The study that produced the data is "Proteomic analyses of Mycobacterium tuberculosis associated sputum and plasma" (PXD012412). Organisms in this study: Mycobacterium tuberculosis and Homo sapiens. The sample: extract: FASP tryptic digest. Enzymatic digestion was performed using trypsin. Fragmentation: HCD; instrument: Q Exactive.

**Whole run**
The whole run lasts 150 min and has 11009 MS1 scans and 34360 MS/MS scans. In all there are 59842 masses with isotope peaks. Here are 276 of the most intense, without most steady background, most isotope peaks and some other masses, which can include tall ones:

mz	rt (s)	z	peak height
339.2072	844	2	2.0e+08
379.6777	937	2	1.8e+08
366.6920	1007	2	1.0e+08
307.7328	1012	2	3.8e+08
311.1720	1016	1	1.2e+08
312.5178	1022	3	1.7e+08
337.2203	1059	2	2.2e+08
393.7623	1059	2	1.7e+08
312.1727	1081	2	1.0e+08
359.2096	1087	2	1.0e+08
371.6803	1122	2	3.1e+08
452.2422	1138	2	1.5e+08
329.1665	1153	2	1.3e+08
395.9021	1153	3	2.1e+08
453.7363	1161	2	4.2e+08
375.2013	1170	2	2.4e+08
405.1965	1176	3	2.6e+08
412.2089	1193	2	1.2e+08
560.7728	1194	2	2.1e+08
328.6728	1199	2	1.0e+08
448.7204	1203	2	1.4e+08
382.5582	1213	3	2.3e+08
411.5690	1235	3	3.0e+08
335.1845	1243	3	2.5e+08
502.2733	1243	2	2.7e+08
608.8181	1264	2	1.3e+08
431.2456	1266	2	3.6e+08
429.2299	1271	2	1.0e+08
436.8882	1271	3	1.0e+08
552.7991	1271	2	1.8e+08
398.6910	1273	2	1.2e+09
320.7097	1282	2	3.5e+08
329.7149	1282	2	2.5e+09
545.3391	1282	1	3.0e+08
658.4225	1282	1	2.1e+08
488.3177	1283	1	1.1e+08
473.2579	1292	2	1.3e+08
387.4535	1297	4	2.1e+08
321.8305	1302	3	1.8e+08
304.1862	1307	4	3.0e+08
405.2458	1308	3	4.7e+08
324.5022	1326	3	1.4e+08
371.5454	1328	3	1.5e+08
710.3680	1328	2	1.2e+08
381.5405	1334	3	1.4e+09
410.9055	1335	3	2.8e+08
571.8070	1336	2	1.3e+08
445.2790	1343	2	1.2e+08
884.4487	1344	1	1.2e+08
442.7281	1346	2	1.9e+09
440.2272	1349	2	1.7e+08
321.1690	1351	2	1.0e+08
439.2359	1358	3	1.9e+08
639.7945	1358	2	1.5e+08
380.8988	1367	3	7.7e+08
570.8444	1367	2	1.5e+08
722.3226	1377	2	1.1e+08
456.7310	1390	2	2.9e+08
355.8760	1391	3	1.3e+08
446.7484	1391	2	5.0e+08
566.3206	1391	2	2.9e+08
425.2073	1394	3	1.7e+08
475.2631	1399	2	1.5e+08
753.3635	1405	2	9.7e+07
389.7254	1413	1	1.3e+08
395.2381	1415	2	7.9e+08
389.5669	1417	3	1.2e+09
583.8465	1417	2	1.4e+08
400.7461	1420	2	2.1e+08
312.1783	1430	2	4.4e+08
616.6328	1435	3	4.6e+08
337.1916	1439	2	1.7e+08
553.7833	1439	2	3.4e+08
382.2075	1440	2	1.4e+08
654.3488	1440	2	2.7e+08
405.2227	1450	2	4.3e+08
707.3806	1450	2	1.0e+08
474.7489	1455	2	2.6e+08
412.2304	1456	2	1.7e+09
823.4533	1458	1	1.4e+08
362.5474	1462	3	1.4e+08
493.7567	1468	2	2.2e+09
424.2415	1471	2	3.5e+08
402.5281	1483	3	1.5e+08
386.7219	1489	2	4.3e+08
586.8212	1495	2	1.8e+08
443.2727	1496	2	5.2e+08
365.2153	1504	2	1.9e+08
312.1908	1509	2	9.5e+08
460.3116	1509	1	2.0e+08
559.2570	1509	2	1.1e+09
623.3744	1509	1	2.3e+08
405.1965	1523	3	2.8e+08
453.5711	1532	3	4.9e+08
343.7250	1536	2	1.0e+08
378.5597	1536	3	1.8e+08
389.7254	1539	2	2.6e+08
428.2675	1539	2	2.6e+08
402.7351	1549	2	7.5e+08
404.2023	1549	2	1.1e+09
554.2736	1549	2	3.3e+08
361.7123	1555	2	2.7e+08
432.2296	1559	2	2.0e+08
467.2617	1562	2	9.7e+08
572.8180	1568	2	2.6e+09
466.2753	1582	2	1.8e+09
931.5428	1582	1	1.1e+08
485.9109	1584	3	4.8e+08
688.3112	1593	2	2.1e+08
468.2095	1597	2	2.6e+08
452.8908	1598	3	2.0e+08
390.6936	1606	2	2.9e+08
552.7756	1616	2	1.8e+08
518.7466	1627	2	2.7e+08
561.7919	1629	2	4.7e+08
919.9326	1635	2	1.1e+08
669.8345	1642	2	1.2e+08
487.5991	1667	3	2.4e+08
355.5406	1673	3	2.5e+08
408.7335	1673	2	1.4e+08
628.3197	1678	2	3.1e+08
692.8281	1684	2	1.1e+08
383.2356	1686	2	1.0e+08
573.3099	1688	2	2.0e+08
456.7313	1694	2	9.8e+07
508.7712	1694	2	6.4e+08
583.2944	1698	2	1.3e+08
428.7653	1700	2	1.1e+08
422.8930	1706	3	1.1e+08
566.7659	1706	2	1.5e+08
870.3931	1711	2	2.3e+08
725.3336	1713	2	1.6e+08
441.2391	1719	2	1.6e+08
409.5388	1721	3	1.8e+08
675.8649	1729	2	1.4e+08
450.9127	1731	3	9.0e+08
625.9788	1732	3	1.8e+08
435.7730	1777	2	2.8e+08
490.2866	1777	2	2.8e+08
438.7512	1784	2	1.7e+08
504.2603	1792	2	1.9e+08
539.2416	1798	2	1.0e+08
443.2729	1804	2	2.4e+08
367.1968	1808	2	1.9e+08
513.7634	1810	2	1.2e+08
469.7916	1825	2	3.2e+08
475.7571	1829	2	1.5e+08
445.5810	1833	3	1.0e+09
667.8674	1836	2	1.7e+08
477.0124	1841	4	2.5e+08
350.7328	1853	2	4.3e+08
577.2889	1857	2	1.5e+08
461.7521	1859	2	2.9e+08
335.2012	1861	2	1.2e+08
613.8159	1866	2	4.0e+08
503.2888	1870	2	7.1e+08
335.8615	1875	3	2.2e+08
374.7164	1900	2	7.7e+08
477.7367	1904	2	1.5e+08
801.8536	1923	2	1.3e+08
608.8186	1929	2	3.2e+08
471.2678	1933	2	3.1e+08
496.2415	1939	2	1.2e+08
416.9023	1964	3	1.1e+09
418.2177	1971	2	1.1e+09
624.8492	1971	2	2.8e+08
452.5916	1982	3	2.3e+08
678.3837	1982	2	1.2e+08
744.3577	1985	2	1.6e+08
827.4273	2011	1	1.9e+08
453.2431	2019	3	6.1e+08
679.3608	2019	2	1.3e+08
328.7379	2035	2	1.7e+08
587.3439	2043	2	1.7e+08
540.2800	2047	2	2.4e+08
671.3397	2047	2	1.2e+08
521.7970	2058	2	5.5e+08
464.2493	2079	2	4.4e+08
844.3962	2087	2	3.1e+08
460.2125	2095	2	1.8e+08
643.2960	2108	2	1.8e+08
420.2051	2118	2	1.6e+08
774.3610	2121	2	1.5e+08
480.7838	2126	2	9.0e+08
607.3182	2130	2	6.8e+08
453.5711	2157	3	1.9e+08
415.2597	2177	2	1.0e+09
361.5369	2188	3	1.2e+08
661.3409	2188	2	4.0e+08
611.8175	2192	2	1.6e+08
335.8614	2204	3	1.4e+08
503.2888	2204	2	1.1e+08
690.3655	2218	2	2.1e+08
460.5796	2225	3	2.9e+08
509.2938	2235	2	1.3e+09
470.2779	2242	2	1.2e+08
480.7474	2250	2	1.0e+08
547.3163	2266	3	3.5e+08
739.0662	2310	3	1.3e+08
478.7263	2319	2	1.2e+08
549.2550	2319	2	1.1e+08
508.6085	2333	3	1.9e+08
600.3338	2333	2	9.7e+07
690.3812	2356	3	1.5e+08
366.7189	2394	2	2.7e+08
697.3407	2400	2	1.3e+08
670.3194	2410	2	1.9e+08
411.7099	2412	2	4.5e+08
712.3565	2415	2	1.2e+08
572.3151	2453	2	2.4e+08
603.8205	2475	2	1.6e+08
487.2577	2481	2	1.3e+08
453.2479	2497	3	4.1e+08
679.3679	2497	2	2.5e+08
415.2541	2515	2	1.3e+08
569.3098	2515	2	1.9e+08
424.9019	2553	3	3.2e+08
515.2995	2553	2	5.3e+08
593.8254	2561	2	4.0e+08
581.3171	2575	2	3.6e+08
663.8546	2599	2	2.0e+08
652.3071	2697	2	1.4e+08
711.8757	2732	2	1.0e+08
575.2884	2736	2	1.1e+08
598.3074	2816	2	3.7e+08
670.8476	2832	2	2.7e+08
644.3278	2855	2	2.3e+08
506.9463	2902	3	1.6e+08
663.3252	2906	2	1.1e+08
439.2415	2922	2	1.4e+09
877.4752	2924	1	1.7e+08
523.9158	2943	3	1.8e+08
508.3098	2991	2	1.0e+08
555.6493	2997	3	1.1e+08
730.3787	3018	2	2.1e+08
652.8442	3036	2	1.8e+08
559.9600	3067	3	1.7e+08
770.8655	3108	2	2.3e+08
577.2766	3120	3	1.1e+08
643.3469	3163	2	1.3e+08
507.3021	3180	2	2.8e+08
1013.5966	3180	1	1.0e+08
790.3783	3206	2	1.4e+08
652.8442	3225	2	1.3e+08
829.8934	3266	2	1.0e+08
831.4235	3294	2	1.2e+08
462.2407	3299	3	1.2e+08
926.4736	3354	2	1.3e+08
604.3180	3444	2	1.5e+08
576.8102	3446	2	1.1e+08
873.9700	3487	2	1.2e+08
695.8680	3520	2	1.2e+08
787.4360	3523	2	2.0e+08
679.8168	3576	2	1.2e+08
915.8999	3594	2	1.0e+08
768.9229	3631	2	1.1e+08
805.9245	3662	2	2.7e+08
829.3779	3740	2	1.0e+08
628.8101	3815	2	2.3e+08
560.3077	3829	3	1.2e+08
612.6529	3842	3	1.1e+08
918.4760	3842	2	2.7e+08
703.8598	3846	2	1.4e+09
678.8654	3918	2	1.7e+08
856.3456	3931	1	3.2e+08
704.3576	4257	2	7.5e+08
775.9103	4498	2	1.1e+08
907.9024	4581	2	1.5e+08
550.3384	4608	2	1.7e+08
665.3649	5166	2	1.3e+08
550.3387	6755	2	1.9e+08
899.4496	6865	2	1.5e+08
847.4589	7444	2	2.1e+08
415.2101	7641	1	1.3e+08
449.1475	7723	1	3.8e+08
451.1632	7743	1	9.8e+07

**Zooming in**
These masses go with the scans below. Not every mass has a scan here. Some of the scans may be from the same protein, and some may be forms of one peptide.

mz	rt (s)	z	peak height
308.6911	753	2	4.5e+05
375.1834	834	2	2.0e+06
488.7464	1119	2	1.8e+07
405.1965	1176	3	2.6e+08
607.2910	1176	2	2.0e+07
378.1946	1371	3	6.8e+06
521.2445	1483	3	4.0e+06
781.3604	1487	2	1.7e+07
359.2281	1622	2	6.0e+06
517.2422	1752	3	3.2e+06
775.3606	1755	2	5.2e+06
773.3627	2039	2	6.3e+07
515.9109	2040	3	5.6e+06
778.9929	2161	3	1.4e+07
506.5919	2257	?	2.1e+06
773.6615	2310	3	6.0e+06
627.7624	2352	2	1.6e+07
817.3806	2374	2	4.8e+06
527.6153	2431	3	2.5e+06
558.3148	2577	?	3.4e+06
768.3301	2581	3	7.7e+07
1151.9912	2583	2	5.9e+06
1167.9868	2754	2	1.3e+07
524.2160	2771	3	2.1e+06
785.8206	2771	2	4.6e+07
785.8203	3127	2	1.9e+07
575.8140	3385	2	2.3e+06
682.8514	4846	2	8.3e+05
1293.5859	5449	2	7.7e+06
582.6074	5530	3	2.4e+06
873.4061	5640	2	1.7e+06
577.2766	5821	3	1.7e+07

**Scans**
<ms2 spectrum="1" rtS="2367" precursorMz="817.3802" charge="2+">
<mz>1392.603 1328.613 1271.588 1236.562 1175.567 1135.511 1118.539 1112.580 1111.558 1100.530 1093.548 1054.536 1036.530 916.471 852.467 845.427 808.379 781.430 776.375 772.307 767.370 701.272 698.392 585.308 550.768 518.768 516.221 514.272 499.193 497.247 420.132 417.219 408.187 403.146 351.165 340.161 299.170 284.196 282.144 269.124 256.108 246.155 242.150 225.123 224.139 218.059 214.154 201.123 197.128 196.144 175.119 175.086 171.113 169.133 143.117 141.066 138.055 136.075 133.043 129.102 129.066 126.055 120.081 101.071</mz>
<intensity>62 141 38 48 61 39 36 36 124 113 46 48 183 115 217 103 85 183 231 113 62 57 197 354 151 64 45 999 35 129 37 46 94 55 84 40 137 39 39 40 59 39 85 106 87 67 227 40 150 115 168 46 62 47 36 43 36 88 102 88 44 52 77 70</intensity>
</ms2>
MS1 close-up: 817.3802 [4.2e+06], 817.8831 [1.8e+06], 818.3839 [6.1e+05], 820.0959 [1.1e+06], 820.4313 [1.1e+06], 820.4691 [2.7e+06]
Interpretation: QLGC[Carbamidomethyl]GW[Oxidation]AM[Oxidation]LAPGNAR (highly likely, 90%)
Protein: Scavenger receptor cysteine-rich domain-containing protein DMBT1 (DMBT1, Q9UGM3)
Annotated peaks: [(101.071, "a1"), (133.043, "imm C(cam)"), (143.117, "internal LG-CO"), (171.113, "internal LG"), (175.119, "y1"), (214.154, "a2"), (218.059, "internal GC[Carbamidomethyl]"), (224.139, "b2-H2O"), (225.123, "b2-NH3"), (242.150, "b2"), (246.155, "y2"), (269.124, "internal PGN"), (282.144, "b3-NH3"), (299.170, "b3"), (340.161, "internal APGN"), (417.219, "y4"), (420.132, "internal C[Carbamidomethyl]GW[Oxidation]"), (497.247, "y5-NH3"), (499.193, "b5-NH3"), (514.272, "y5"), (516.221, "b5"), (585.308, "y6"), (698.392, "y7"), (701.272, "b6-NH3"), (772.307, "b7-NH3"), (781.430, "y8-CH4SO"), (808.379, "p-H2O^2"), (845.427, "y8"), (852.467, "y9-CH4SO"), (916.471, "y9"), (1054.536, "y10-CH4SO"), (1111.558, "y11-CH4SO"), (1118.539, "y10"), (1175.567, "y11"), (1271.588, "y12-CH4SO"), (1328.613, "y13-CH4SO"), (1392.603, "y13")]

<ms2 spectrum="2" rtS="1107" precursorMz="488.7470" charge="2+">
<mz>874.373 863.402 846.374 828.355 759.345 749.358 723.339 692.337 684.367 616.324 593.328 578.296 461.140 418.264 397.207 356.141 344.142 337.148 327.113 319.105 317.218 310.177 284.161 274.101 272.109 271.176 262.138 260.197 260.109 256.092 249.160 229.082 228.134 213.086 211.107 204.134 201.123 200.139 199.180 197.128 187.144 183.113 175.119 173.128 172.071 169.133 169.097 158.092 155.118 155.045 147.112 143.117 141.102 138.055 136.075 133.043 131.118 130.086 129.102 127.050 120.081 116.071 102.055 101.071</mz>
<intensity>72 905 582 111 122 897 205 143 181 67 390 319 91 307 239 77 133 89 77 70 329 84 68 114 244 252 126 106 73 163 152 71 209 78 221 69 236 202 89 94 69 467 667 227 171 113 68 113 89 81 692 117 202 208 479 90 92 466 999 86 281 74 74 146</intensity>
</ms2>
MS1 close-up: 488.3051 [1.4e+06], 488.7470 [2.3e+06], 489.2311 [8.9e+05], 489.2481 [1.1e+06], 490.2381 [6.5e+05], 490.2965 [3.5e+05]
Interpretation: INGNC[Carbamidomethyl]TGIK (almost certain, 99%)
Protein: Alpha-amylase 1A (AMY1A, P0DUB6) (or a close relative)
Annotated peaks: [(129.102, "y1-H2O"), (130.086, "y1-NH3"), (133.043, "imm C(cam)"), (147.112, "y1"), (200.139, "a2"), (201.123, "y4-NH3^2"), (211.107, "b2-NH3"), (228.134, "b2"), (260.197, "y2"), (317.218, "y3"), (319.105, "internal C[Carbamidomethyl]TG"), (418.264, "y4"), (578.296, "y5"), (692.337, "y6"), (749.358, "y7"), (846.374, "y8-NH3"), (863.402, "y8")]

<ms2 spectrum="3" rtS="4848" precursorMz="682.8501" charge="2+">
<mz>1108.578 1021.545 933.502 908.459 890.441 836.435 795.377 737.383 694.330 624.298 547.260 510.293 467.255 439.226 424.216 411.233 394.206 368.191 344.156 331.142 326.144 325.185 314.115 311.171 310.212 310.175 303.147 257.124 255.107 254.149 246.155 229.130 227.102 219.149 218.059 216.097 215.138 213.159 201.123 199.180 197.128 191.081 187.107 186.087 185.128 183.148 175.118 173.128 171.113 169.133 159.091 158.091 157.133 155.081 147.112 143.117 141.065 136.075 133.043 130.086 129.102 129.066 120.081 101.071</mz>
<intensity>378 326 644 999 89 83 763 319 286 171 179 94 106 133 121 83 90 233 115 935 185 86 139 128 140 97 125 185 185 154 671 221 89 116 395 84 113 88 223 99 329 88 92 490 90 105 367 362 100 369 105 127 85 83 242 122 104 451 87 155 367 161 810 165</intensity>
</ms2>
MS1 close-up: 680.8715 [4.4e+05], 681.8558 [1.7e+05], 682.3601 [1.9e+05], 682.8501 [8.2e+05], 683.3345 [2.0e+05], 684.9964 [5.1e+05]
Interpretation: AGGASILTFWDAR (almost certain, 99%)
Protein: Alpha-amylase 1A (AMY1A, P0DUB6) (or a close relative)
Annotated peaks: [(101.071, "a2"), (120.081, "imm F"), (129.066, "b2"), (158.091, "a3"), (159.091, "imm W"), (173.128, "internal SI-CO"), (175.118, "y1"), (186.087, "b3"), (197.128, "internal LT-H2O"), (201.123, "internal SI"), (215.138, "internal LT"), (216.097, "internal GAS"), (229.130, "y2-NH3"), (246.155, "y2"), (257.124, "b4"), (326.144, "b5-H2O"), (344.156, "b5"), (439.226, "b6-H2O"), (547.260, "y4"), (694.330, "y5"), (795.377, "y6"), (908.459, "y7"), (1021.545, "y8"), (1108.578, "y9")]

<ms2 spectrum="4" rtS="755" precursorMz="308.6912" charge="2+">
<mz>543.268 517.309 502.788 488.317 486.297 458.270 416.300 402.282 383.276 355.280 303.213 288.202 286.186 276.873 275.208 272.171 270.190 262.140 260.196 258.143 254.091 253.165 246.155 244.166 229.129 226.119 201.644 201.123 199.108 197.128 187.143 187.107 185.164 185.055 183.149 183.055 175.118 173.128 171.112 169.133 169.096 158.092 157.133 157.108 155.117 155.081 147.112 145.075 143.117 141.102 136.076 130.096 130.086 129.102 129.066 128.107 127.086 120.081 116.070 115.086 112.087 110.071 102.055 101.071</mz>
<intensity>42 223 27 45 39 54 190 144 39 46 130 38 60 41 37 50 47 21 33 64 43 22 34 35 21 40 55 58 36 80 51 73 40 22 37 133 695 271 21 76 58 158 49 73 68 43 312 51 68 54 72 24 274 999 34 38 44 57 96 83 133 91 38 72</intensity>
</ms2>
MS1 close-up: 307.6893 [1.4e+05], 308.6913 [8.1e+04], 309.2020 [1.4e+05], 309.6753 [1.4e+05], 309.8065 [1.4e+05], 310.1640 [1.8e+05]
Interpretation: unassigned

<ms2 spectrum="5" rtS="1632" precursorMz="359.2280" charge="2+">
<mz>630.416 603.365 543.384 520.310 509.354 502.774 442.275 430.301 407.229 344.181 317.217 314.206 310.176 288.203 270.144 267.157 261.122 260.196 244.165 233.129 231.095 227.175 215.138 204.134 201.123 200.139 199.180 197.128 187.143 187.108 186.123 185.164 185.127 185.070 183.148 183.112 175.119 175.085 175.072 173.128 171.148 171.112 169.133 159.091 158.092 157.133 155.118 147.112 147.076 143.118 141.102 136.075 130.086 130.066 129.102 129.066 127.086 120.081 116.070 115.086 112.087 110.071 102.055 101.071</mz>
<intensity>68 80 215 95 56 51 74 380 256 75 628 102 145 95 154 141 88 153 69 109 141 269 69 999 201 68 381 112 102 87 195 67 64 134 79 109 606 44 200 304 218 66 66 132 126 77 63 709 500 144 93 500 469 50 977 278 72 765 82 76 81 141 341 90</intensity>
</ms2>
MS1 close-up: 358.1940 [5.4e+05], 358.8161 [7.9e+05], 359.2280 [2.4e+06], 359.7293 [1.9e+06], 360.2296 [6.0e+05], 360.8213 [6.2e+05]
Interpretation: SSLLLGK (almost certain, 99%)
Protein: Scavenger receptor cysteine-rich domain-containing protein DMBT1 (DMBT1, Q9UGM3)
Annotated peaks: [(129.102, "y1-H2O"), (130.086, "y1-NH3"), (147.076, "a2"), (147.112, "y1"), (175.072, "b2"), (186.123, "y2-H2O"), (187.108, "y2-NH3"), (204.134, "y2"), (270.144, "b3-H2O"), (314.206, "internal SLL"), (317.217, "y3"), (430.301, "y4"), (543.384, "y5"), (630.416, "y6")]

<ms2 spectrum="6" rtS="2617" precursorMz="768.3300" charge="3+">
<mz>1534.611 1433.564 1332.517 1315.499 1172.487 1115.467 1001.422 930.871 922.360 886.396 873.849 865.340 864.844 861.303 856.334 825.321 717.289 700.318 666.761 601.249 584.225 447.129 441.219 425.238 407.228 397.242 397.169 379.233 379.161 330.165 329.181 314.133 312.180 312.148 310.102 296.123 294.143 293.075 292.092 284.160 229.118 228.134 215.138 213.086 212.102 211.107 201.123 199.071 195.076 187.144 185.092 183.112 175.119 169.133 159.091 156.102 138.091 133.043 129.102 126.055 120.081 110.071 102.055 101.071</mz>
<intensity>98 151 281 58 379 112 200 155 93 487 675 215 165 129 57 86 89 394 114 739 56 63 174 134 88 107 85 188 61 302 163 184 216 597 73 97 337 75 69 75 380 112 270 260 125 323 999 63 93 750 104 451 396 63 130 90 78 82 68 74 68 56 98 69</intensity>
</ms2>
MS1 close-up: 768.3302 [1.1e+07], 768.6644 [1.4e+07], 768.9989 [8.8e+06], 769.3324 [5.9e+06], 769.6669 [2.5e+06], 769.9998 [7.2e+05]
Interpretation: EVTINPDTTC[Carbamidomethyl]GNDWVC[Carbamidomethyl]EHR (almost certain, 99%)
Protein: Alpha-amylase 1A (AMY1A, P0DUB6) (or a close relative)
Annotated peaks: [(102.055, "a1"), (110.071, "imm H"), (133.043, "imm C(cam)"), (159.091, "imm W"), (175.119, "y1"), (185.092, "internal PD-CO"), (187.144, "internal TI-CO"), (201.123, "a2"), (211.107, "b2-H2O"), (212.102, "internal NP"), (213.086, "internal PD"), (215.138, "internal TI"), (228.134, "internal IN"), (229.118, "b2"), (296.123, "internal PDT-H2O"), (312.180, "y2"), (314.133, "internal PDT"), (329.181, "internal TIN"), (330.165, "b3"), (425.238, "b4-H2O"), (441.219, "y3"), (447.129, "internal C[Carbamidomethyl]GND"), (584.225, "y4-NH3"), (601.249, "y4"), (666.761, "y10^2"), (700.318, "y5"), (717.289, "y11^2"), (825.321, "y13^2"), (864.844, "y14-H2O^2"), (865.340, "y14-NH3^2"), (873.849, "y14^2"), (886.396, "y6"), (922.360, "y15-NH3^2"), (930.871, "y15^2"), (1001.422, "y7"), (1115.467, "y8"), (1172.487, "y9"), (1315.499, "y10-NH3"), (1332.517, "y10"), (1433.564, "y11"), (1534.611, "y12")]

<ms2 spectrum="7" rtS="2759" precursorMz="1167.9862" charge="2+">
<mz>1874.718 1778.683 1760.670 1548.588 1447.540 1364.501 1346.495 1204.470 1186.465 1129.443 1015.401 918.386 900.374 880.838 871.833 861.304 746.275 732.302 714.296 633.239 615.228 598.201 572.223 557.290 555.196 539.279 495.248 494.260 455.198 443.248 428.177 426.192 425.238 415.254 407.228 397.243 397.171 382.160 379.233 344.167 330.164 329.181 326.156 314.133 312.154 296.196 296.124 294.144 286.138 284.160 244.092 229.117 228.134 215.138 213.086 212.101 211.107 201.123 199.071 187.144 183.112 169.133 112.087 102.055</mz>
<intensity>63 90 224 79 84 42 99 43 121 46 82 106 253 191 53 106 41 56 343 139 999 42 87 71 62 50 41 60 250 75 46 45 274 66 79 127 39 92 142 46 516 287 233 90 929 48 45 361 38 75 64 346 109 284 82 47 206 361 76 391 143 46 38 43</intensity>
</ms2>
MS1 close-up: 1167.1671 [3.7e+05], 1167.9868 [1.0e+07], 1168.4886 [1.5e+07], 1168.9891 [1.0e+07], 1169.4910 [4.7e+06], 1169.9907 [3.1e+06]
Interpretation: unassigned

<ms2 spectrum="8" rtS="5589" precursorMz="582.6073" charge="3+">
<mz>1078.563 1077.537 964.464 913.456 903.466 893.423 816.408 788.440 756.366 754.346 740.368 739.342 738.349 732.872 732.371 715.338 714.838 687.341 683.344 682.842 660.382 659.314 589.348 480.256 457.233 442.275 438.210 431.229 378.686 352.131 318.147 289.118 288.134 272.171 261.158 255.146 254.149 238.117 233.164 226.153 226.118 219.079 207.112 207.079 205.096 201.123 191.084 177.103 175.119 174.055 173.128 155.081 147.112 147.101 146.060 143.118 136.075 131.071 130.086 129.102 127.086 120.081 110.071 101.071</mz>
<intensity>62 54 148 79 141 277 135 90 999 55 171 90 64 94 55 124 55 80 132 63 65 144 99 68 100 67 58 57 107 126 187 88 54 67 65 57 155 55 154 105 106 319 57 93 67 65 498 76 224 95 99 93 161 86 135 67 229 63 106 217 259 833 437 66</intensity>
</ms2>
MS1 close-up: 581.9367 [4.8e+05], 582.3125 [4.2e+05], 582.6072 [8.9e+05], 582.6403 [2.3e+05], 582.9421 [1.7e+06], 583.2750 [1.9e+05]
Interpretation: MAVGFM[Dioxidation]LAHP[Oxidation]YGFTR (less likely, 35%)
Protein: Alpha-amylase 1A (AMY1A, P0DUB6) (or a close relative), if the peptide is right
Annotated peaks: [(110.071, "imm H"), (120.081, "imm F"), (136.075, "imm Y"), (175.119, "y1"), (378.686, "y6^2"), (438.210, "y7-H2O^2"), (480.256, "y4"), (738.349, "y6-H2O"), (739.342, "y6-NH3"), (756.366, "y6"), (893.423, "y7"), (964.464, "y8"), (1077.537, "y9")]

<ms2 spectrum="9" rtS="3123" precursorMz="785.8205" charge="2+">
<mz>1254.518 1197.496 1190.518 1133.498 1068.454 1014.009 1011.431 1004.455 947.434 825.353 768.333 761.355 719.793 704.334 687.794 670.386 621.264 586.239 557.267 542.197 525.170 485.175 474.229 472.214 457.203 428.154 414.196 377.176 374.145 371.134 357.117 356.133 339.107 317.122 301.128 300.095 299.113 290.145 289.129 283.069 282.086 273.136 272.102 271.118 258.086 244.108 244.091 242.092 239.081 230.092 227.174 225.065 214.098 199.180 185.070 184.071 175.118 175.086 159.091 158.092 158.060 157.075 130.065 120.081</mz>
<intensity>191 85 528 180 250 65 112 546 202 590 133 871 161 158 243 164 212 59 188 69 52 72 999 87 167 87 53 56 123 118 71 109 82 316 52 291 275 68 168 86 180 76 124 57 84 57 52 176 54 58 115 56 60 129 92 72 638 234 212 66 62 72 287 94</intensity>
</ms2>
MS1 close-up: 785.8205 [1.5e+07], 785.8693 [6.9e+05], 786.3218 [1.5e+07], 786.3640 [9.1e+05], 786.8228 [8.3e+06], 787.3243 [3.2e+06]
Interpretation: NW[Oxidation]GEGWGFM[Oxidation]PSDR (more likely than not, 75%)
Protein: Alpha-amylase 1A (AMY1A, P0DUB6) (or a close relative), if the peptide is right
Annotated peaks: [(120.081, "imm F"), (158.092, "y1-NH3"), (159.091, "imm W"), (175.118, "y1"), (244.091, "internal GEG"), (244.108, "internal GW"), (289.129, "a2"), (290.145, "y2"), (299.113, "b2-H2O"), (300.095, "b2-NH3"), (301.128, "internal GWG"), (317.122, "b2"), (356.133, "b3-H2O"), (357.117, "b3-NH3"), (374.145, "b3"), (377.176, "y3"), (457.203, "y4-NH3"), (474.229, "y4"), (485.175, "b4-H2O"), (542.197, "b5-H2O"), (557.267, "y5-CH4SO"), (621.264, "y5"), (704.334, "y6-CH4SO"), (719.793, "y12-H2O^2"), (761.355, "y7-CH4SO"), (768.333, "y6"), (825.353, "y7"), (947.434, "y8-CH4SO"), (1004.455, "y9-CH4SO"), (1011.431, "y8"), (1068.454, "y9"), (1133.498, "y10-CH4SO"), (1190.518, "y11-CH4SO"), (1197.496, "y10"), (1254.518, "y11")]

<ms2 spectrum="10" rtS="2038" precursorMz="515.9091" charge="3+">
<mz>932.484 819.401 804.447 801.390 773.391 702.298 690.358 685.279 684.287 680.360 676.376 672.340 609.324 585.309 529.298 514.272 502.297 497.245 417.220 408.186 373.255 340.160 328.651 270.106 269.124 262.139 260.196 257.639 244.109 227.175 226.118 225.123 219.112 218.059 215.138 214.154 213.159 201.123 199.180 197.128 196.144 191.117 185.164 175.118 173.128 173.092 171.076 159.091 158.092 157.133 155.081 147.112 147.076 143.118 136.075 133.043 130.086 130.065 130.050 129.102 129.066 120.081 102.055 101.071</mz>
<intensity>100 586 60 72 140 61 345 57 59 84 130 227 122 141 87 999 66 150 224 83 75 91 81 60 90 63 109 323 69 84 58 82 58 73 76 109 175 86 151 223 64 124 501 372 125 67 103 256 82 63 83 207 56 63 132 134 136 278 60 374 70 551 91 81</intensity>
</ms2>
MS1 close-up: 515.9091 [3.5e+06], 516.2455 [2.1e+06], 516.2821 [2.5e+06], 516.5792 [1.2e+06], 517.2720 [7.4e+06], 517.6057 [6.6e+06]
Interpretation: QLGC[Carbamidomethyl]GWATSAPGNAR (almost certain, 99%)
Protein: Scavenger receptor cysteine-rich domain-containing protein DMBT1 (DMBT1, Q9UGM3)
Annotated peaks: [(101.071, "a1"), (133.043, "imm C(cam)"), (158.092, "y1-NH3"), (159.091, "imm W"), (175.118, "y1"), (214.154, "a2"), (225.123, "b2-NH3"), (226.118, "internal APG"), (257.639, "y5^2"), (269.124, "internal PGN"), (340.160, "internal APGN"), (417.220, "y4"), (497.245, "y5-NH3"), (514.272, "y5"), (585.309, "y6"), (672.340, "y7"), (684.287, "b6-H2O"), (685.279, "b6-NH3"), (702.298, "b6"), (773.391, "y8")]

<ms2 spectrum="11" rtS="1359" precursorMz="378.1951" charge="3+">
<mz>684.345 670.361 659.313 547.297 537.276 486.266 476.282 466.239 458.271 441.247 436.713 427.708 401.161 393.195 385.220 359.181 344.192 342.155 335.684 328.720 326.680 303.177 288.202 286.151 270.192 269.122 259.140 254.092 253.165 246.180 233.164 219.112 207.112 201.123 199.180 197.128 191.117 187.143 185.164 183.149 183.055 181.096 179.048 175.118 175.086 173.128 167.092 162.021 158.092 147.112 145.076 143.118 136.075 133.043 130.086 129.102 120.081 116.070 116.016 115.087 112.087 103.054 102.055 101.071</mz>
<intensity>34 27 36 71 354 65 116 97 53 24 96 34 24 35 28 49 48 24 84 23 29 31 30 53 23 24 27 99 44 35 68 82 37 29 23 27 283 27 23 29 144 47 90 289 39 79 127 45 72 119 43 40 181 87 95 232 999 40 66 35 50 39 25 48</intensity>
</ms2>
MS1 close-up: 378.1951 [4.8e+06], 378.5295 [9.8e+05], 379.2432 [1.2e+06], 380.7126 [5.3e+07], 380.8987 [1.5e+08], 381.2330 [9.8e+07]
Interpretation: FISDH[Carbamidomethyl]SITR (highly likely, 90%)
Protein: Scavenger receptor cysteine-rich domain-containing protein DMBT1 (DMBT1, Q9UGM3)
Annotated peaks: [(112.087, "imm R-NH3"), (120.081, "imm F"), (158.092, "y1-NH3"), (175.118, "y1"), (233.164, "a2"), (259.140, "y2-NH3"), (326.680, "y5-H2O^2"), (335.684, "y5^2"), (393.195, "y6^2"), (427.708, "y7-H2O^2"), (436.713, "y7^2"), (458.271, "y4-H2O"), (476.282, "y4"), (670.361, "y5")]

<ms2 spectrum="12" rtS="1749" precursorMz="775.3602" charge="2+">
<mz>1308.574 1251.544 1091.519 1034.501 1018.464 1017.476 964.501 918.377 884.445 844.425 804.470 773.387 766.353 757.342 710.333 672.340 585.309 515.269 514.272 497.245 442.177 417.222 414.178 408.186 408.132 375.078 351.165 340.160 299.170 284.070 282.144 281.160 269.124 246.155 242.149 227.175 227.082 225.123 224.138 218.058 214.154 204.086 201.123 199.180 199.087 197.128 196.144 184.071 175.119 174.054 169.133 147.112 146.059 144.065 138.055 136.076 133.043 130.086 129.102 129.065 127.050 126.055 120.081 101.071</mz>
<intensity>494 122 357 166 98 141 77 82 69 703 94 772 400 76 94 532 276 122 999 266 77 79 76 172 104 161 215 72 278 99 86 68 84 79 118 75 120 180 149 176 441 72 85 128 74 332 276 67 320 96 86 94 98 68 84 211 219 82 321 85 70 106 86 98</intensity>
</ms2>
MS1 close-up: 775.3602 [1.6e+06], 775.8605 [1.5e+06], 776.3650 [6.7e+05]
Compared with scan 10, this peptide measures about 4.00 Da heavier. Recurring here: scan 10's y1, y4, y5, y6, y7 and y8.
Interpretation: QLGC[Carbamidomethyl]GW[Trp->Kynurenin]ATSAPGNAR (highly likely, 90%)
Protein: Scavenger receptor cysteine-rich domain-containing protein DMBT1 (DMBT1, Q9UGM3)
Annotated peaks: [(101.071, "a1"), (133.043, "imm C(cam)"), (175.119, "y1"), (214.154, "a2"), (218.058, "internal GC[Carbamidomethyl]"), (224.138, "b2-H2O"), (225.123, "b2-NH3"), (242.149, "b2"), (246.155, "y2"), (269.124, "internal PGN"), (281.160, "b3-H2O"), (282.144, "b3-NH3"), (299.170, "b3"), (340.160, "internal APGN"), (408.132, "internal C[Carbamidomethyl]GW[Trp->Kynurenin]"), (417.222, "y4"), (442.177, "b4-NH3"), (497.245, "y5-NH3"), (514.272, "y5"), (585.309, "y6"), (672.340, "y7"), (766.353, "p-H2O^2"), (773.387, "y8"), (844.425, "y9"), (1017.476, "y10-NH3"), (1034.501, "y10"), (1091.519, "y11"), (1251.544, "y12"), (1308.574, "y13")]

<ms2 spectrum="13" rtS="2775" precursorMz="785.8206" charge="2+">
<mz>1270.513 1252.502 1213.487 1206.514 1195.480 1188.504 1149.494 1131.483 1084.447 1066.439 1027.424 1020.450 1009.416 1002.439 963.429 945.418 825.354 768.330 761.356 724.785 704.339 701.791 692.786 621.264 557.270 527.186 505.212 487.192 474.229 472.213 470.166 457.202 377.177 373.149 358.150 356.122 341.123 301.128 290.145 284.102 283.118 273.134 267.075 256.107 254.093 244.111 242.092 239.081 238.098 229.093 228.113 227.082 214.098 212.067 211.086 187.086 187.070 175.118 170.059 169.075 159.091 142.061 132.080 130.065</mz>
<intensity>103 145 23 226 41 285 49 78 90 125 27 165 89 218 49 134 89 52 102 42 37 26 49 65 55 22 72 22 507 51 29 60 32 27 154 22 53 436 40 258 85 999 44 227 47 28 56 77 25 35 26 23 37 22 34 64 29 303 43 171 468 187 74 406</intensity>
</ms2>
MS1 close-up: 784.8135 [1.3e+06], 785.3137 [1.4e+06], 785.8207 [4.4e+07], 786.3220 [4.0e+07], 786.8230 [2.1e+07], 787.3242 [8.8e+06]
Interpretation: NWGEGW[Oxidation]GFM[Oxidation]PSDR (highly likely, 90%)
Protein: Alpha-amylase 1A (AMY1A, P0DUB6) (or a close relative)
Annotated peaks: [(159.091, "imm W"), (175.118, "y1"), (187.070, "internal GE"), (273.134, "a2"), (283.118, "b2-H2O"), (284.102, "b2-NH3"), (290.145, "y2"), (301.128, "b2"), (341.123, "b3-NH3"), (358.150, "b3"), (373.149, "internal WGE"), (377.177, "y3"), (457.202, "y4-NH3"), (470.166, "b4-NH3"), (474.229, "y4"), (487.192, "b4"), (505.212, "y8-H2O^2"), (527.186, "b5-NH3"), (621.264, "y5"), (704.339, "y6-CH4SO"), (761.356, "y7-CH4SO"), (768.330, "y6"), (825.354, "y7"), (963.429, "y8-CH4SO"), (1009.416, "y8-H2O"), (1020.450, "y9-CH4SO"), (1027.424, "y8"), (1066.439, "y9-H2O"), (1084.447, "y9"), (1149.494, "y10-CH4SO"), (1195.480, "y10-H2O"), (1206.514, "y11-CH4SO"), (1213.487, "y10"), (1252.502, "y11-H2O"), (1270.513, "y11")]

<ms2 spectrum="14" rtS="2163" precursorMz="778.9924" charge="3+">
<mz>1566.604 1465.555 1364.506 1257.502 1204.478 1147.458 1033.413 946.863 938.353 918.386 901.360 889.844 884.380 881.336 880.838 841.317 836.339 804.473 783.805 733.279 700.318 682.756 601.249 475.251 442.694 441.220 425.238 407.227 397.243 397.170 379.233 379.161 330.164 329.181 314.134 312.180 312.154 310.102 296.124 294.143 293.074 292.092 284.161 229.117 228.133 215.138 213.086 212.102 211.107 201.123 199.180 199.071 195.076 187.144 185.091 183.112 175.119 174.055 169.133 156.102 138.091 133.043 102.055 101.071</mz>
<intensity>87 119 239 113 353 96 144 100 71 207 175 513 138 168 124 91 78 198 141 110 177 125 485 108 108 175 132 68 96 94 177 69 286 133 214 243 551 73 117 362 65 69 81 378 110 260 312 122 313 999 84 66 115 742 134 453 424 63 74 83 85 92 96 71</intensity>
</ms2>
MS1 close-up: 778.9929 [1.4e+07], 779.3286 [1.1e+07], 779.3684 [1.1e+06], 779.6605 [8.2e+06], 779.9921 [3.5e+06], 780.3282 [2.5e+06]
Against scan 6, this peptide measures about 31.99 Da heavier. The peaks in common include scan 6's b2, b3, y1, y2, y3, y4 and y5. Moved by the same mass: that scan's y6 to 918.386, y7 to 1033.413, y8 to 1147.458, y9 to 1204.478, y10 to 1364.506.
Interpretation: EVTINPDTTC[Carbamidomethyl]GNDW[Dioxidation]VC[Carbamidomethyl]EHR (highly likely, 90%)
Protein: Alpha-amylase 1A (AMY1A, P0DUB6) (or a close relative)
Annotated peaks: [(102.055, "a1"), (133.043, "imm C(cam)"), (175.119, "y1"), (185.091, "internal PD-CO"), (187.144, "internal TI-CO"), (201.123, "a2"), (211.107, "b2-H2O"), (212.102, "internal NP"), (213.086, "internal PD"), (215.138, "internal TI"), (228.133, "internal IN"), (229.117, "b2"), (296.124, "internal PDT-H2O"), (312.154, "b3-H2O"), (312.180, "y2"), (314.134, "internal PDT"), (329.181, "internal TIN"), (330.164, "b3"), (425.238, "b4-H2O"), (441.220, "y3"), (601.249, "y4"), (682.756, "y10^2"), (700.318, "y5"), (733.279, "y11^2"), (783.805, "y12^2"), (841.317, "y13^2"), (880.838, "y14-H2O^2"), (881.336, "y14-NH3^2"), (889.844, "y14^2"), (901.360, "y6-NH3"), (918.386, "y6"), (938.353, "y15-NH3^2"), (946.863, "y15^2"), (1033.413, "y7"), (1147.458, "y8"), (1204.478, "y9"), (1364.506, "y10"), (1465.555, "y11"), (1566.604, "y12")]

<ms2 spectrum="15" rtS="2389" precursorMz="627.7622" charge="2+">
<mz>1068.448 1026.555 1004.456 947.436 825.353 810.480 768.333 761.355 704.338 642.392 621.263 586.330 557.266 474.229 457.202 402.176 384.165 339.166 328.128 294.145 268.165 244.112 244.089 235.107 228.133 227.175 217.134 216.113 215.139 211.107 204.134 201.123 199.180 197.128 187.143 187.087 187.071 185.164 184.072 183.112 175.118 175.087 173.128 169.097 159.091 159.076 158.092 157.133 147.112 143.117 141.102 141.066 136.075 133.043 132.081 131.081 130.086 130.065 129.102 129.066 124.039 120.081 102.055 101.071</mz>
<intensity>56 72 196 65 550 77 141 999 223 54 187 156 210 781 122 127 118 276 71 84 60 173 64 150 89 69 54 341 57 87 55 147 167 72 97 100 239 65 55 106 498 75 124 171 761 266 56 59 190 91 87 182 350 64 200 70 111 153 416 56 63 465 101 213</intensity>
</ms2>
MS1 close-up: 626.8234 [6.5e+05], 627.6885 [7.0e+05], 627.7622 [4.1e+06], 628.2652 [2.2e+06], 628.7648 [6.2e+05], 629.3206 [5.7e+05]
Compared with scan 13, this peptide measures about 316.12 Da lighter. The peaks in common include scan 13's y1, y4, y5, y6 and y7.
Interpretation: GEGWGFM[Oxidation]PSDR (almost certain, 99%)
Protein: Alpha-amylase 1A (AMY1A, P0DUB6) (or a close relative)
Annotated peaks: [(102.055, "imm E"), (120.081, "imm F"), (158.092, "y1-NH3"), (159.076, "a2"), (159.091, "imm W"), (175.118, "y1"), (187.071, "b2"), (244.089, "b3"), (457.202, "y4-NH3"), (474.229, "y4"), (557.266, "y5-CH4SO"), (621.263, "y5"), (704.338, "y6-CH4SO"), (761.355, "y7-CH4SO"), (768.333, "y6"), (825.353, "y7"), (947.436, "y8-CH4SO"), (1004.456, "y9-CH4SO"), (1068.448, "y9")]

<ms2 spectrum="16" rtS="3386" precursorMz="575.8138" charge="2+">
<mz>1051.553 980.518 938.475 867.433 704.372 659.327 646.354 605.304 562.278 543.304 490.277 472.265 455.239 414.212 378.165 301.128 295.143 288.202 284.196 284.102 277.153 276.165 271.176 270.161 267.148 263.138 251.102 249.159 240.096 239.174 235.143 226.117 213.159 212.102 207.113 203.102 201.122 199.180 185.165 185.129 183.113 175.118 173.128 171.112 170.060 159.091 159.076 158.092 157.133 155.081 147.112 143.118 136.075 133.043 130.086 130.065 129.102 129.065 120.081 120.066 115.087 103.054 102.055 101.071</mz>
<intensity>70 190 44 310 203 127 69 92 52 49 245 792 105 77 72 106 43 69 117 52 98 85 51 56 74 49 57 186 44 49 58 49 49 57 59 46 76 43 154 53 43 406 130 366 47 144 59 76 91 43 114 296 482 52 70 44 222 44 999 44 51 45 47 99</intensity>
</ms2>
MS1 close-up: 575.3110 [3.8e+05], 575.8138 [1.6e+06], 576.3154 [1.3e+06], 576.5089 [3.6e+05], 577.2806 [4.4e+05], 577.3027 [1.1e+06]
Interpretation: VALYVDW[Oxidation]IR (highly likely, 90%)
Protein: Myeloblastin (PRTN3, P24158)
Annotated peaks: [(136.075, "imm Y"), (143.118, "a2"), (158.092, "y1-NH3"), (159.091, "imm W"), (171.112, "b2"), (175.118, "y1"), (271.176, "y2-NH3"), (284.196, "b3"), (288.202, "y2"), (378.165, "internal YVD"), (472.265, "y3-H2O"), (490.277, "y3"), (605.304, "y4"), (704.372, "y5"), (867.433, "y6"), (980.518, "y7"), (1051.553, "y8")]

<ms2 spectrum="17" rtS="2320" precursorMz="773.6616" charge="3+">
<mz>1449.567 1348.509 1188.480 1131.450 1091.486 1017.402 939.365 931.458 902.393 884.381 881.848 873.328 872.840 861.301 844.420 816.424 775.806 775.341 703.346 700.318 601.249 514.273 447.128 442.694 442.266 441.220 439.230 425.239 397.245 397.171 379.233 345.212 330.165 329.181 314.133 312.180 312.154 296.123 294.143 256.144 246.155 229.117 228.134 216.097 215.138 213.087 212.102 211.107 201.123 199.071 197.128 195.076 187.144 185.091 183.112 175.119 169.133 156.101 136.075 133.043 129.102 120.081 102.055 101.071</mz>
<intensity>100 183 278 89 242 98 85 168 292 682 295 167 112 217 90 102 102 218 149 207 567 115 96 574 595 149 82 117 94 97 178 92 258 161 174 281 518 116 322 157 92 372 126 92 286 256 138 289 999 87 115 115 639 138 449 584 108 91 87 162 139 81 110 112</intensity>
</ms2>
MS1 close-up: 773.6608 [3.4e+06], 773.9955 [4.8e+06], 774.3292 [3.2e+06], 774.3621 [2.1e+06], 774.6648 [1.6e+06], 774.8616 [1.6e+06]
Compared with scan 6, the neutral mass is about 15.99 Da heavier. Shared peaks include that scan's b2, b3, y1, y2, y3, y4 and y5. Shifted by that mass: scan 6's y6 to 902.393, y8 to 1131.450, y9 to 1188.480, y10 to 1348.509, y11 to 1449.567.
Interpretation: EVTINPDTTC[Carbamidomethyl]GNDW[Oxidation]VC[Carbamidomethyl]EHR (highly likely, 90%)
Protein: Alpha-amylase 1A (AMY1A, P0DUB6) (or a close relative)
Annotated peaks: [(102.055, "a1"), (133.043, "imm C(cam)"), (175.119, "y1"), (185.091, "internal PD-CO"), (187.144, "internal TI-CO"), (197.128, "internal TI-H2O"), (201.123, "a2"), (211.107, "b2-H2O"), (212.102, "internal NP"), (213.087, "internal PD"), (215.138, "internal TI"), (228.134, "internal IN"), (229.117, "b2"), (296.123, "internal PDT-H2O"), (312.154, "b3-H2O"), (312.180, "y2"), (314.133, "internal PDT"), (329.181, "internal TIN"), (330.165, "b3"), (425.239, "b4-H2O"), (441.220, "y3"), (442.694, "y6-H2O^2"), (447.128, "internal C[Carbamidomethyl]GND"), (601.249, "y4"), (700.318, "y5"), (775.806, "y12^2"), (872.840, "y14-H2O^2"), (873.328, "y14-NH3^2"), (881.848, "y14^2"), (884.381, "y6-H2O"), (902.393, "y6"), (1131.450, "y8"), (1188.480, "y9"), (1348.509, "y10"), (1449.567, "y11")]

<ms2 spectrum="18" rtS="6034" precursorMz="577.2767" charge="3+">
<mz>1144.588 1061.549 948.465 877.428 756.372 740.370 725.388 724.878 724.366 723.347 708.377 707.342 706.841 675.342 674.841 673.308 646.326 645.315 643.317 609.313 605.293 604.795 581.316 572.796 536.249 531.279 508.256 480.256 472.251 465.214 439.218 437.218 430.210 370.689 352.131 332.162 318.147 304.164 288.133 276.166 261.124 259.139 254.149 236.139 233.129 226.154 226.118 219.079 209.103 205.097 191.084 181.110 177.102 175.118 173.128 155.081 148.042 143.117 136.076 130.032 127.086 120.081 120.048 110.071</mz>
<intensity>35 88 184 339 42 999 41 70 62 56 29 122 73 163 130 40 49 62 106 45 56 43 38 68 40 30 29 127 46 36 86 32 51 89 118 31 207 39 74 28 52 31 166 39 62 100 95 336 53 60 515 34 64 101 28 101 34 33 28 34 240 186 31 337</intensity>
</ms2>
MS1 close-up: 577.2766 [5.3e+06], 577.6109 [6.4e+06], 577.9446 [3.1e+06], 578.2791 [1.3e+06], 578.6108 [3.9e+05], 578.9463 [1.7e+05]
Interpretation: M[Oxidation]AVGFM[Oxidation]LAHPYGFTR (almost certain, 99%)
Protein: Alpha-amylase 1A (AMY1A, P0DUB6) (or a close relative)
Annotated peaks: [(110.071, "imm H"), (120.048, "a1"), (120.081, "imm F"), (136.076, "imm Y"), (155.081, "b2-CH4SO"), (175.118, "y1"), (177.102, "internal GF-CO"), (181.110, "internal AH-CO"), (191.084, "a2"), (205.097, "internal GF"), (209.103, "internal AH"), (219.079, "b2"), (233.129, "internal M[Oxidation]L-CO"), (254.149, "b3-CH4SO"), (259.139, "y2-NH3"), (261.124, "internal M[Oxidation]L"), (276.166, "y2"), (304.164, "internal VGF"), (318.147, "b3"), (332.162, "internal M[Oxidation]LA"), (352.131, "internal GFM[Oxidation]"), (370.689, "y6^2"), (430.210, "y7-H2O^2"), (439.218, "y7^2"), (465.214, "internal GFM[Oxidation]L"), (480.256, "y4"), (531.279, "y9^2"), (572.796, "y10-CH4SO^2"), (604.795, "y10^2"), (605.293, "y10^2 iso1"), (643.317, "y5"), (674.841, "y12-CH4SO^2"), (675.342, "y12-CH4SO^2 iso1"), (706.841, "y12^2"), (707.342, "y12^2 iso1"), (723.347, "y6-NH3"), (740.370, "y6"), (756.372, "y13^2"), (877.428, "y7"), (948.465, "y8"), (1061.549, "y9"), (1144.588, "y10-CH4SO")]

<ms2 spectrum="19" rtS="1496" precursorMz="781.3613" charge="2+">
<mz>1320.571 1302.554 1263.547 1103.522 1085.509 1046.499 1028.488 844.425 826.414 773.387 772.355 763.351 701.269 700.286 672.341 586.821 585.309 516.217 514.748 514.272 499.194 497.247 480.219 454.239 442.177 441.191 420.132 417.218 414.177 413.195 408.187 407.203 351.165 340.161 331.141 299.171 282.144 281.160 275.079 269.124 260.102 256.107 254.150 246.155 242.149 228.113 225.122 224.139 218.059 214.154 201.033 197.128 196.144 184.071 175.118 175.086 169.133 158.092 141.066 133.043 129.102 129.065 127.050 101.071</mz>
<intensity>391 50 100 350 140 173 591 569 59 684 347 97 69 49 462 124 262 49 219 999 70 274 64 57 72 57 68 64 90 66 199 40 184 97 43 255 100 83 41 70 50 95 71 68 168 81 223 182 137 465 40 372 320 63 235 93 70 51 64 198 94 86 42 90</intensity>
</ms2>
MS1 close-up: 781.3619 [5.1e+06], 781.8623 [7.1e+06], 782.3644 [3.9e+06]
Against scan 10, the neutral mass is about 16.00 Da heavier. Recurring here: scan 10's y1, y4, y5, y6, y7 and y8.
Interpretation: QLGC[Carbamidomethyl]GW[Oxidation]ATSAPGNAR (highly likely, 90%)
Protein: Scavenger receptor cysteine-rich domain-containing protein DMBT1 (DMBT1, Q9UGM3)
Annotated peaks: [(101.071, "a1"), (133.043, "imm C(cam)"), (158.092, "y1-NH3"), (175.118, "y1"), (214.154, "a2"), (218.059, "internal GC[Carbamidomethyl]"), (224.139, "b2-H2O"), (225.122, "b2-NH3"), (242.149, "b2"), (246.155, "y2"), (260.102, "internal GW[Oxidation]"), (269.124, "internal PGN"), (275.079, "internal GC[Carbamidomethyl]G"), (281.160, "b3-H2O"), (282.144, "b3-NH3"), (299.171, "b3"), (331.141, "internal LGC[Carbamidomethyl]"), (340.161, "internal APGN"), (417.218, "y4"), (420.132, "internal C[Carbamidomethyl]GW[Oxidation]"), (441.191, "b4-H2O"), (442.177, "b4-NH3"), (497.247, "y5-NH3"), (499.194, "b5-NH3"), (514.272, "y5"), (514.748, "y10-H2O^2"), (516.217, "b5"), (585.309, "y6"), (672.341, "y7"), (700.286, "b6-H2O"), (701.269, "b6-NH3"), (772.355, "p-H2O^2"), (773.387, "y8"), (826.414, "y9-H2O"), (844.425, "y9"), (1028.488, "y10-H2O"), (1046.499, "y10"), (1085.509, "y11-H2O"), (1103.522, "y11"), (1263.547, "y12"), (1302.554, "y13-H2O"), (1320.571, "y13")]

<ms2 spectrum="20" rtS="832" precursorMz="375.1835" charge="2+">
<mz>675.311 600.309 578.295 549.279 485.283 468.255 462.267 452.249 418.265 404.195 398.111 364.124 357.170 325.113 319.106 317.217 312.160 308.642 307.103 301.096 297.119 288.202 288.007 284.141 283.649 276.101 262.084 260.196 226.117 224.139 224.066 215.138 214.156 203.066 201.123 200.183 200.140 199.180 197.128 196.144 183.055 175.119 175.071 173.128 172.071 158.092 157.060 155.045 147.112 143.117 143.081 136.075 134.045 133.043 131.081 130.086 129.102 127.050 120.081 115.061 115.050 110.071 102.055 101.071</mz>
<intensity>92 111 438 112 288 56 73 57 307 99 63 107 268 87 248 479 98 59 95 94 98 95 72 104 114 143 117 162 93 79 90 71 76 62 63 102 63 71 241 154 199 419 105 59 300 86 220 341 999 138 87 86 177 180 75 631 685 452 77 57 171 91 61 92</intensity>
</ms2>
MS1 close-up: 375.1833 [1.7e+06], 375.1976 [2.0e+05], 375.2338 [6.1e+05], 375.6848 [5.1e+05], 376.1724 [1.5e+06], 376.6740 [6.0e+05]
Against scan 2, the neutral mass is about 227.13 Da lighter. Shared peaks include scan 2's y1, y2, y3, y4 and y5.
Interpretation: GNC[Carbamidomethyl]TGIK (almost certain, 99%)
Protein: Alpha-amylase 1A (AMY1A, P0DUB6) (or a close relative)
Annotated peaks: [(129.102, "y1-H2O"), (130.086, "y1-NH3"), (133.043, "imm C(cam)"), (147.112, "y1"), (155.045, "b2-NH3"), (172.071, "b2"), (201.123, "y4-NH3^2"), (260.196, "y2"), (301.096, "internal C[Carbamidomethyl]TG-H2O"), (317.217, "y3"), (319.106, "internal C[Carbamidomethyl]TG"), (418.265, "y4"), (578.295, "y5"), (675.311, "y6-NH3")]

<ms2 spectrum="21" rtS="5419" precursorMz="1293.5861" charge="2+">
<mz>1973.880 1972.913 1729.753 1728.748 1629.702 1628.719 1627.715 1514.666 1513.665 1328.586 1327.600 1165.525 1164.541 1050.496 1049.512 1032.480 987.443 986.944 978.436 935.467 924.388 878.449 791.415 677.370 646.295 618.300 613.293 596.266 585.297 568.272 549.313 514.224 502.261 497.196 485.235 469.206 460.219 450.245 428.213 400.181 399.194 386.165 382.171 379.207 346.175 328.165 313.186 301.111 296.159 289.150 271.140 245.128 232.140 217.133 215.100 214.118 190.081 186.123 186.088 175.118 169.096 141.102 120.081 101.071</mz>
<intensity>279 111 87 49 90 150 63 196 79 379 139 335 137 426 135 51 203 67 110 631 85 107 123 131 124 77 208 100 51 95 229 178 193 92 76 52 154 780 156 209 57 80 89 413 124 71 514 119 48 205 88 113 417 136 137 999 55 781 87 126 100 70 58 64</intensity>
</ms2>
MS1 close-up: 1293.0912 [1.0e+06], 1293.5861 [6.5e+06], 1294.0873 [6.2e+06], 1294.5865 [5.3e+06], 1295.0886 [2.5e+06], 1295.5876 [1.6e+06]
Interpretation: NVVDGQPFTNWYDN[Deamidated]GSNQVAFGR (highly likely, 95%)
Protein: Alpha-amylase 1A (AMY1A, P0DUB6) (or a close relative)
Annotated peaks: [(101.071, "imm Q"), (120.081, "imm F"), (175.118, "y1"), (186.088, "internal GQ"), (186.123, "a2"), (214.118, "b2"), (215.100, "internal VD"), (217.133, "internal PF-CO"), (232.140, "y2"), (245.128, "internal PF"), (296.159, "b3-NH3"), (301.111, "internal DGQ"), (313.186, "b3"), (328.165, "internal PFT-H2O"), (346.175, "internal PFT"), (379.207, "y3"), (400.181, "internal VDGQ"), (428.213, "b4"), (450.245, "y4"), (460.219, "internal PFTN"), (485.235, "b5"), (549.313, "y5"), (585.297, "a6"), (596.266, "b6-NH3"), (613.293, "b6"), (646.295, "internal PFTNW"), (677.370, "y6"), (791.415, "y7"), (878.449, "y8"), (935.467, "y9"), (978.436, "y17-H2O^2"), (987.443, "y17^2"), (1032.480, "y10-H2O"), (1050.496, "y10"), (1165.525, "y11"), (1328.586, "y12"), (1514.666, "y13"), (1628.719, "y14"), (1729.753, "y15"), (1973.880, "y17")]

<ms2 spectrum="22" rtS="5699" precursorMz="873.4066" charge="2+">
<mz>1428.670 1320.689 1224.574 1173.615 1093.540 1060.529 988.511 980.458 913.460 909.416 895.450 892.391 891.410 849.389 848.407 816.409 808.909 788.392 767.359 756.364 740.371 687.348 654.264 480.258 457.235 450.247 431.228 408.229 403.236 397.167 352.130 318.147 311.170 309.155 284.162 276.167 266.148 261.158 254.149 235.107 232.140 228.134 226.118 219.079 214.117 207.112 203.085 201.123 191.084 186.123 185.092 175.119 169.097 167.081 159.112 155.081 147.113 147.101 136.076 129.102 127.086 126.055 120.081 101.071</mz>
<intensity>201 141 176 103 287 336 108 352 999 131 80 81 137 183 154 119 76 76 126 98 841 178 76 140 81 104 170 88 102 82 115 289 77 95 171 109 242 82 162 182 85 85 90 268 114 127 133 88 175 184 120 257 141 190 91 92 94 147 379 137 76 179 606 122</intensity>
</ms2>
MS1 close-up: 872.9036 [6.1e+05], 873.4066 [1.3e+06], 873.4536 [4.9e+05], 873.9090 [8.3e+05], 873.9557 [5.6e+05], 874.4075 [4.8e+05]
Interpretation: none found

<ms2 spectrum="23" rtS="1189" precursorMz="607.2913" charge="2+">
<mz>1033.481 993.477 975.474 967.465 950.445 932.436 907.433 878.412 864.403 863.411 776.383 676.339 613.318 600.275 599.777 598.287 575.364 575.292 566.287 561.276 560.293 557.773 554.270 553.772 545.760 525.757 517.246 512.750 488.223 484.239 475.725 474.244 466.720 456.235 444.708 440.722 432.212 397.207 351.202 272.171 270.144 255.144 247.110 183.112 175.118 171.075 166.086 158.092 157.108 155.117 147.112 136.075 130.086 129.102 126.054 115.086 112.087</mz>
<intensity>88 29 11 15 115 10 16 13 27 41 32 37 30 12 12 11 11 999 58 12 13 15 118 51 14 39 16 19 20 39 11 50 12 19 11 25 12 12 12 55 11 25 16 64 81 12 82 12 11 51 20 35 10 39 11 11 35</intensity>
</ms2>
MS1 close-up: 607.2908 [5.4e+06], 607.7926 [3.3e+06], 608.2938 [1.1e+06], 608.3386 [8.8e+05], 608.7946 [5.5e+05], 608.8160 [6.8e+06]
Interpretation: VM[Oxidation]SSYRW[Oxidation]PR (highly likely, 90%)
Protein: Alpha-amylase 1A (AMY1A, P0DUB6) (or a close relative)
Annotated peaks: [(112.087, "imm R-NH3"), (136.075, "imm Y"), (157.108, "y1-H2O"), (158.092, "y1-NH3"), (175.118, "y1"), (183.112, "b2-CH4SO"), (247.110, "b2"), (255.144, "y2-NH3"), (270.144, "b3-CH4SO"), (272.171, "y2"), (397.207, "y5^2"), (432.212, "y6-NH3^2"), (440.722, "y6^2"), (456.235, "y3-H2O"), (474.244, "y3"), (475.725, "y7-NH3^2"), (484.239, "y7^2"), (575.292, "p-CH4SO^2"), (598.287, "p-H2O^2"), (613.318, "y4-NH3"), (676.339, "b6-CH4SO"), (776.383, "y5-NH3"), (863.411, "y6-NH3"), (878.412, "b7-CH4SO"), (950.445, "y7-NH3"), (967.465, "y7")]

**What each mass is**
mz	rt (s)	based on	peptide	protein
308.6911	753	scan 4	not assigned	-
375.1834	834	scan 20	GNC[Carbamidomethyl]TGIK	AMY1A (or a close relative)
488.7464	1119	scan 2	INGNC[Carbamidomethyl]TGIK	AMY1A (or a close relative)
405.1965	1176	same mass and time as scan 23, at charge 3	VM[Oxidation]SSYRW[Oxidation]PR	AMY1A (or a close relative)
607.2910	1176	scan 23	VM[Oxidation]SSYRW[Oxidation]PR	AMY1A (or a close relative)
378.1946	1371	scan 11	FISDH[Carbamidomethyl]SITR	DMBT1
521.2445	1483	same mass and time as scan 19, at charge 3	QLGC[Carbamidomethyl]GW[Oxidation]ATSAPGNAR	DMBT1
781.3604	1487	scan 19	QLGC[Carbamidomethyl]GW[Oxidation]ATSAPGNAR	DMBT1
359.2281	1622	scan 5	SSLLLGK	DMBT1
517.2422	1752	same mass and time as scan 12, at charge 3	QLGC[Carbamidomethyl]GW[Trp->Kynurenin]ATSAPGNAR	DMBT1
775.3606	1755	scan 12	QLGC[Carbamidomethyl]GW[Trp->Kynurenin]ATSAPGNAR	DMBT1
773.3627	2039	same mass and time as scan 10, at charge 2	QLGC[Carbamidomethyl]GWATSAPGNAR	DMBT1
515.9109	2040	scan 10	QLGC[Carbamidomethyl]GWATSAPGNAR	DMBT1
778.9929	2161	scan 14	EVTINPDTTC[Carbamidomethyl]GNDW[Dioxidation]VC[Carbamidomethyl]EHR	AMY1A (or a close relative)
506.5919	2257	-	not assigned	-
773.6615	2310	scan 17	EVTINPDTTC[Carbamidomethyl]GNDW[Oxidation]VC[Carbamidomethyl]EHR	AMY1A (or a close relative)
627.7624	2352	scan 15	GEGWGFM[Oxidation]PSDR	AMY1A (or a close relative)
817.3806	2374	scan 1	QLGC[Carbamidomethyl]GW[Oxidation]AM[Oxidation]LAPGNAR	DMBT1
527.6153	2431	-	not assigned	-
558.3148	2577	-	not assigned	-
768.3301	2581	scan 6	EVTINPDTTC[Carbamidomethyl]GNDWVC[Carbamidomethyl]EHR	AMY1A (or a close relative)
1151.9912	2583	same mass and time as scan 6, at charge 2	EVTINPDTTC[Carbamidomethyl]GNDWVC[Carbamidomethyl]EHR	AMY1A (or a close relative)
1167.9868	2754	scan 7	not assigned	-
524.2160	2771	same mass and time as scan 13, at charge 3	NWGEGW[Oxidation]GFM[Oxidation]PSDR	AMY1A (or a close relative)
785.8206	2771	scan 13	NWGEGW[Oxidation]GFM[Oxidation]PSDR	AMY1A (or a close relative)
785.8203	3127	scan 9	NW[Oxidation]GEGWGFM[Oxidation]PSDR (uncertain)	AMY1A (or a close relative), if the peptide is right
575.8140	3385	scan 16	VALYVDW[Oxidation]IR	PRTN3
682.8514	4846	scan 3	AGGASILTFWDAR	AMY1A (or a close relative)
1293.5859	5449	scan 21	NVVDGQPFTNWYDN[Deamidated]GSNQVAFGR	AMY1A (or a close relative)
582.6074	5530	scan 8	MAVGFM[Dioxidation]LAHP[Oxidation]YGFTR (only a guess)	AMY1A (or a close relative), if the peptide is right
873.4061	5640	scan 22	not assigned	-
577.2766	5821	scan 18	M[Oxidation]AVGFM[Oxidation]LAHPYGFTR	AMY1A (or a close relative)

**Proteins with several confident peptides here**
- Scans 1, 5, 10, 11, 12 and 19: 4 peptides of Scavenger receptor cysteine-rich domain-containing protein DMBT1 (DMBT1, Q9UGM3). These scans cover residues 403-417, 534-548, 1833-1839 and 2099-2107 of its 2413 residues.
- Scans 2, 3, 6, 13, 14, 15, 17, 18, 20, 21 and 23: 9 peptides of Alpha-amylase 1A (AMY1A, P0DUB6). These scans cover residues 294-306, 322-334, 338-361, 384-402, 414-436 and 473-481 of its 511 residues. Each could also come from a close relative. Scans 8 and 9 may belong here too.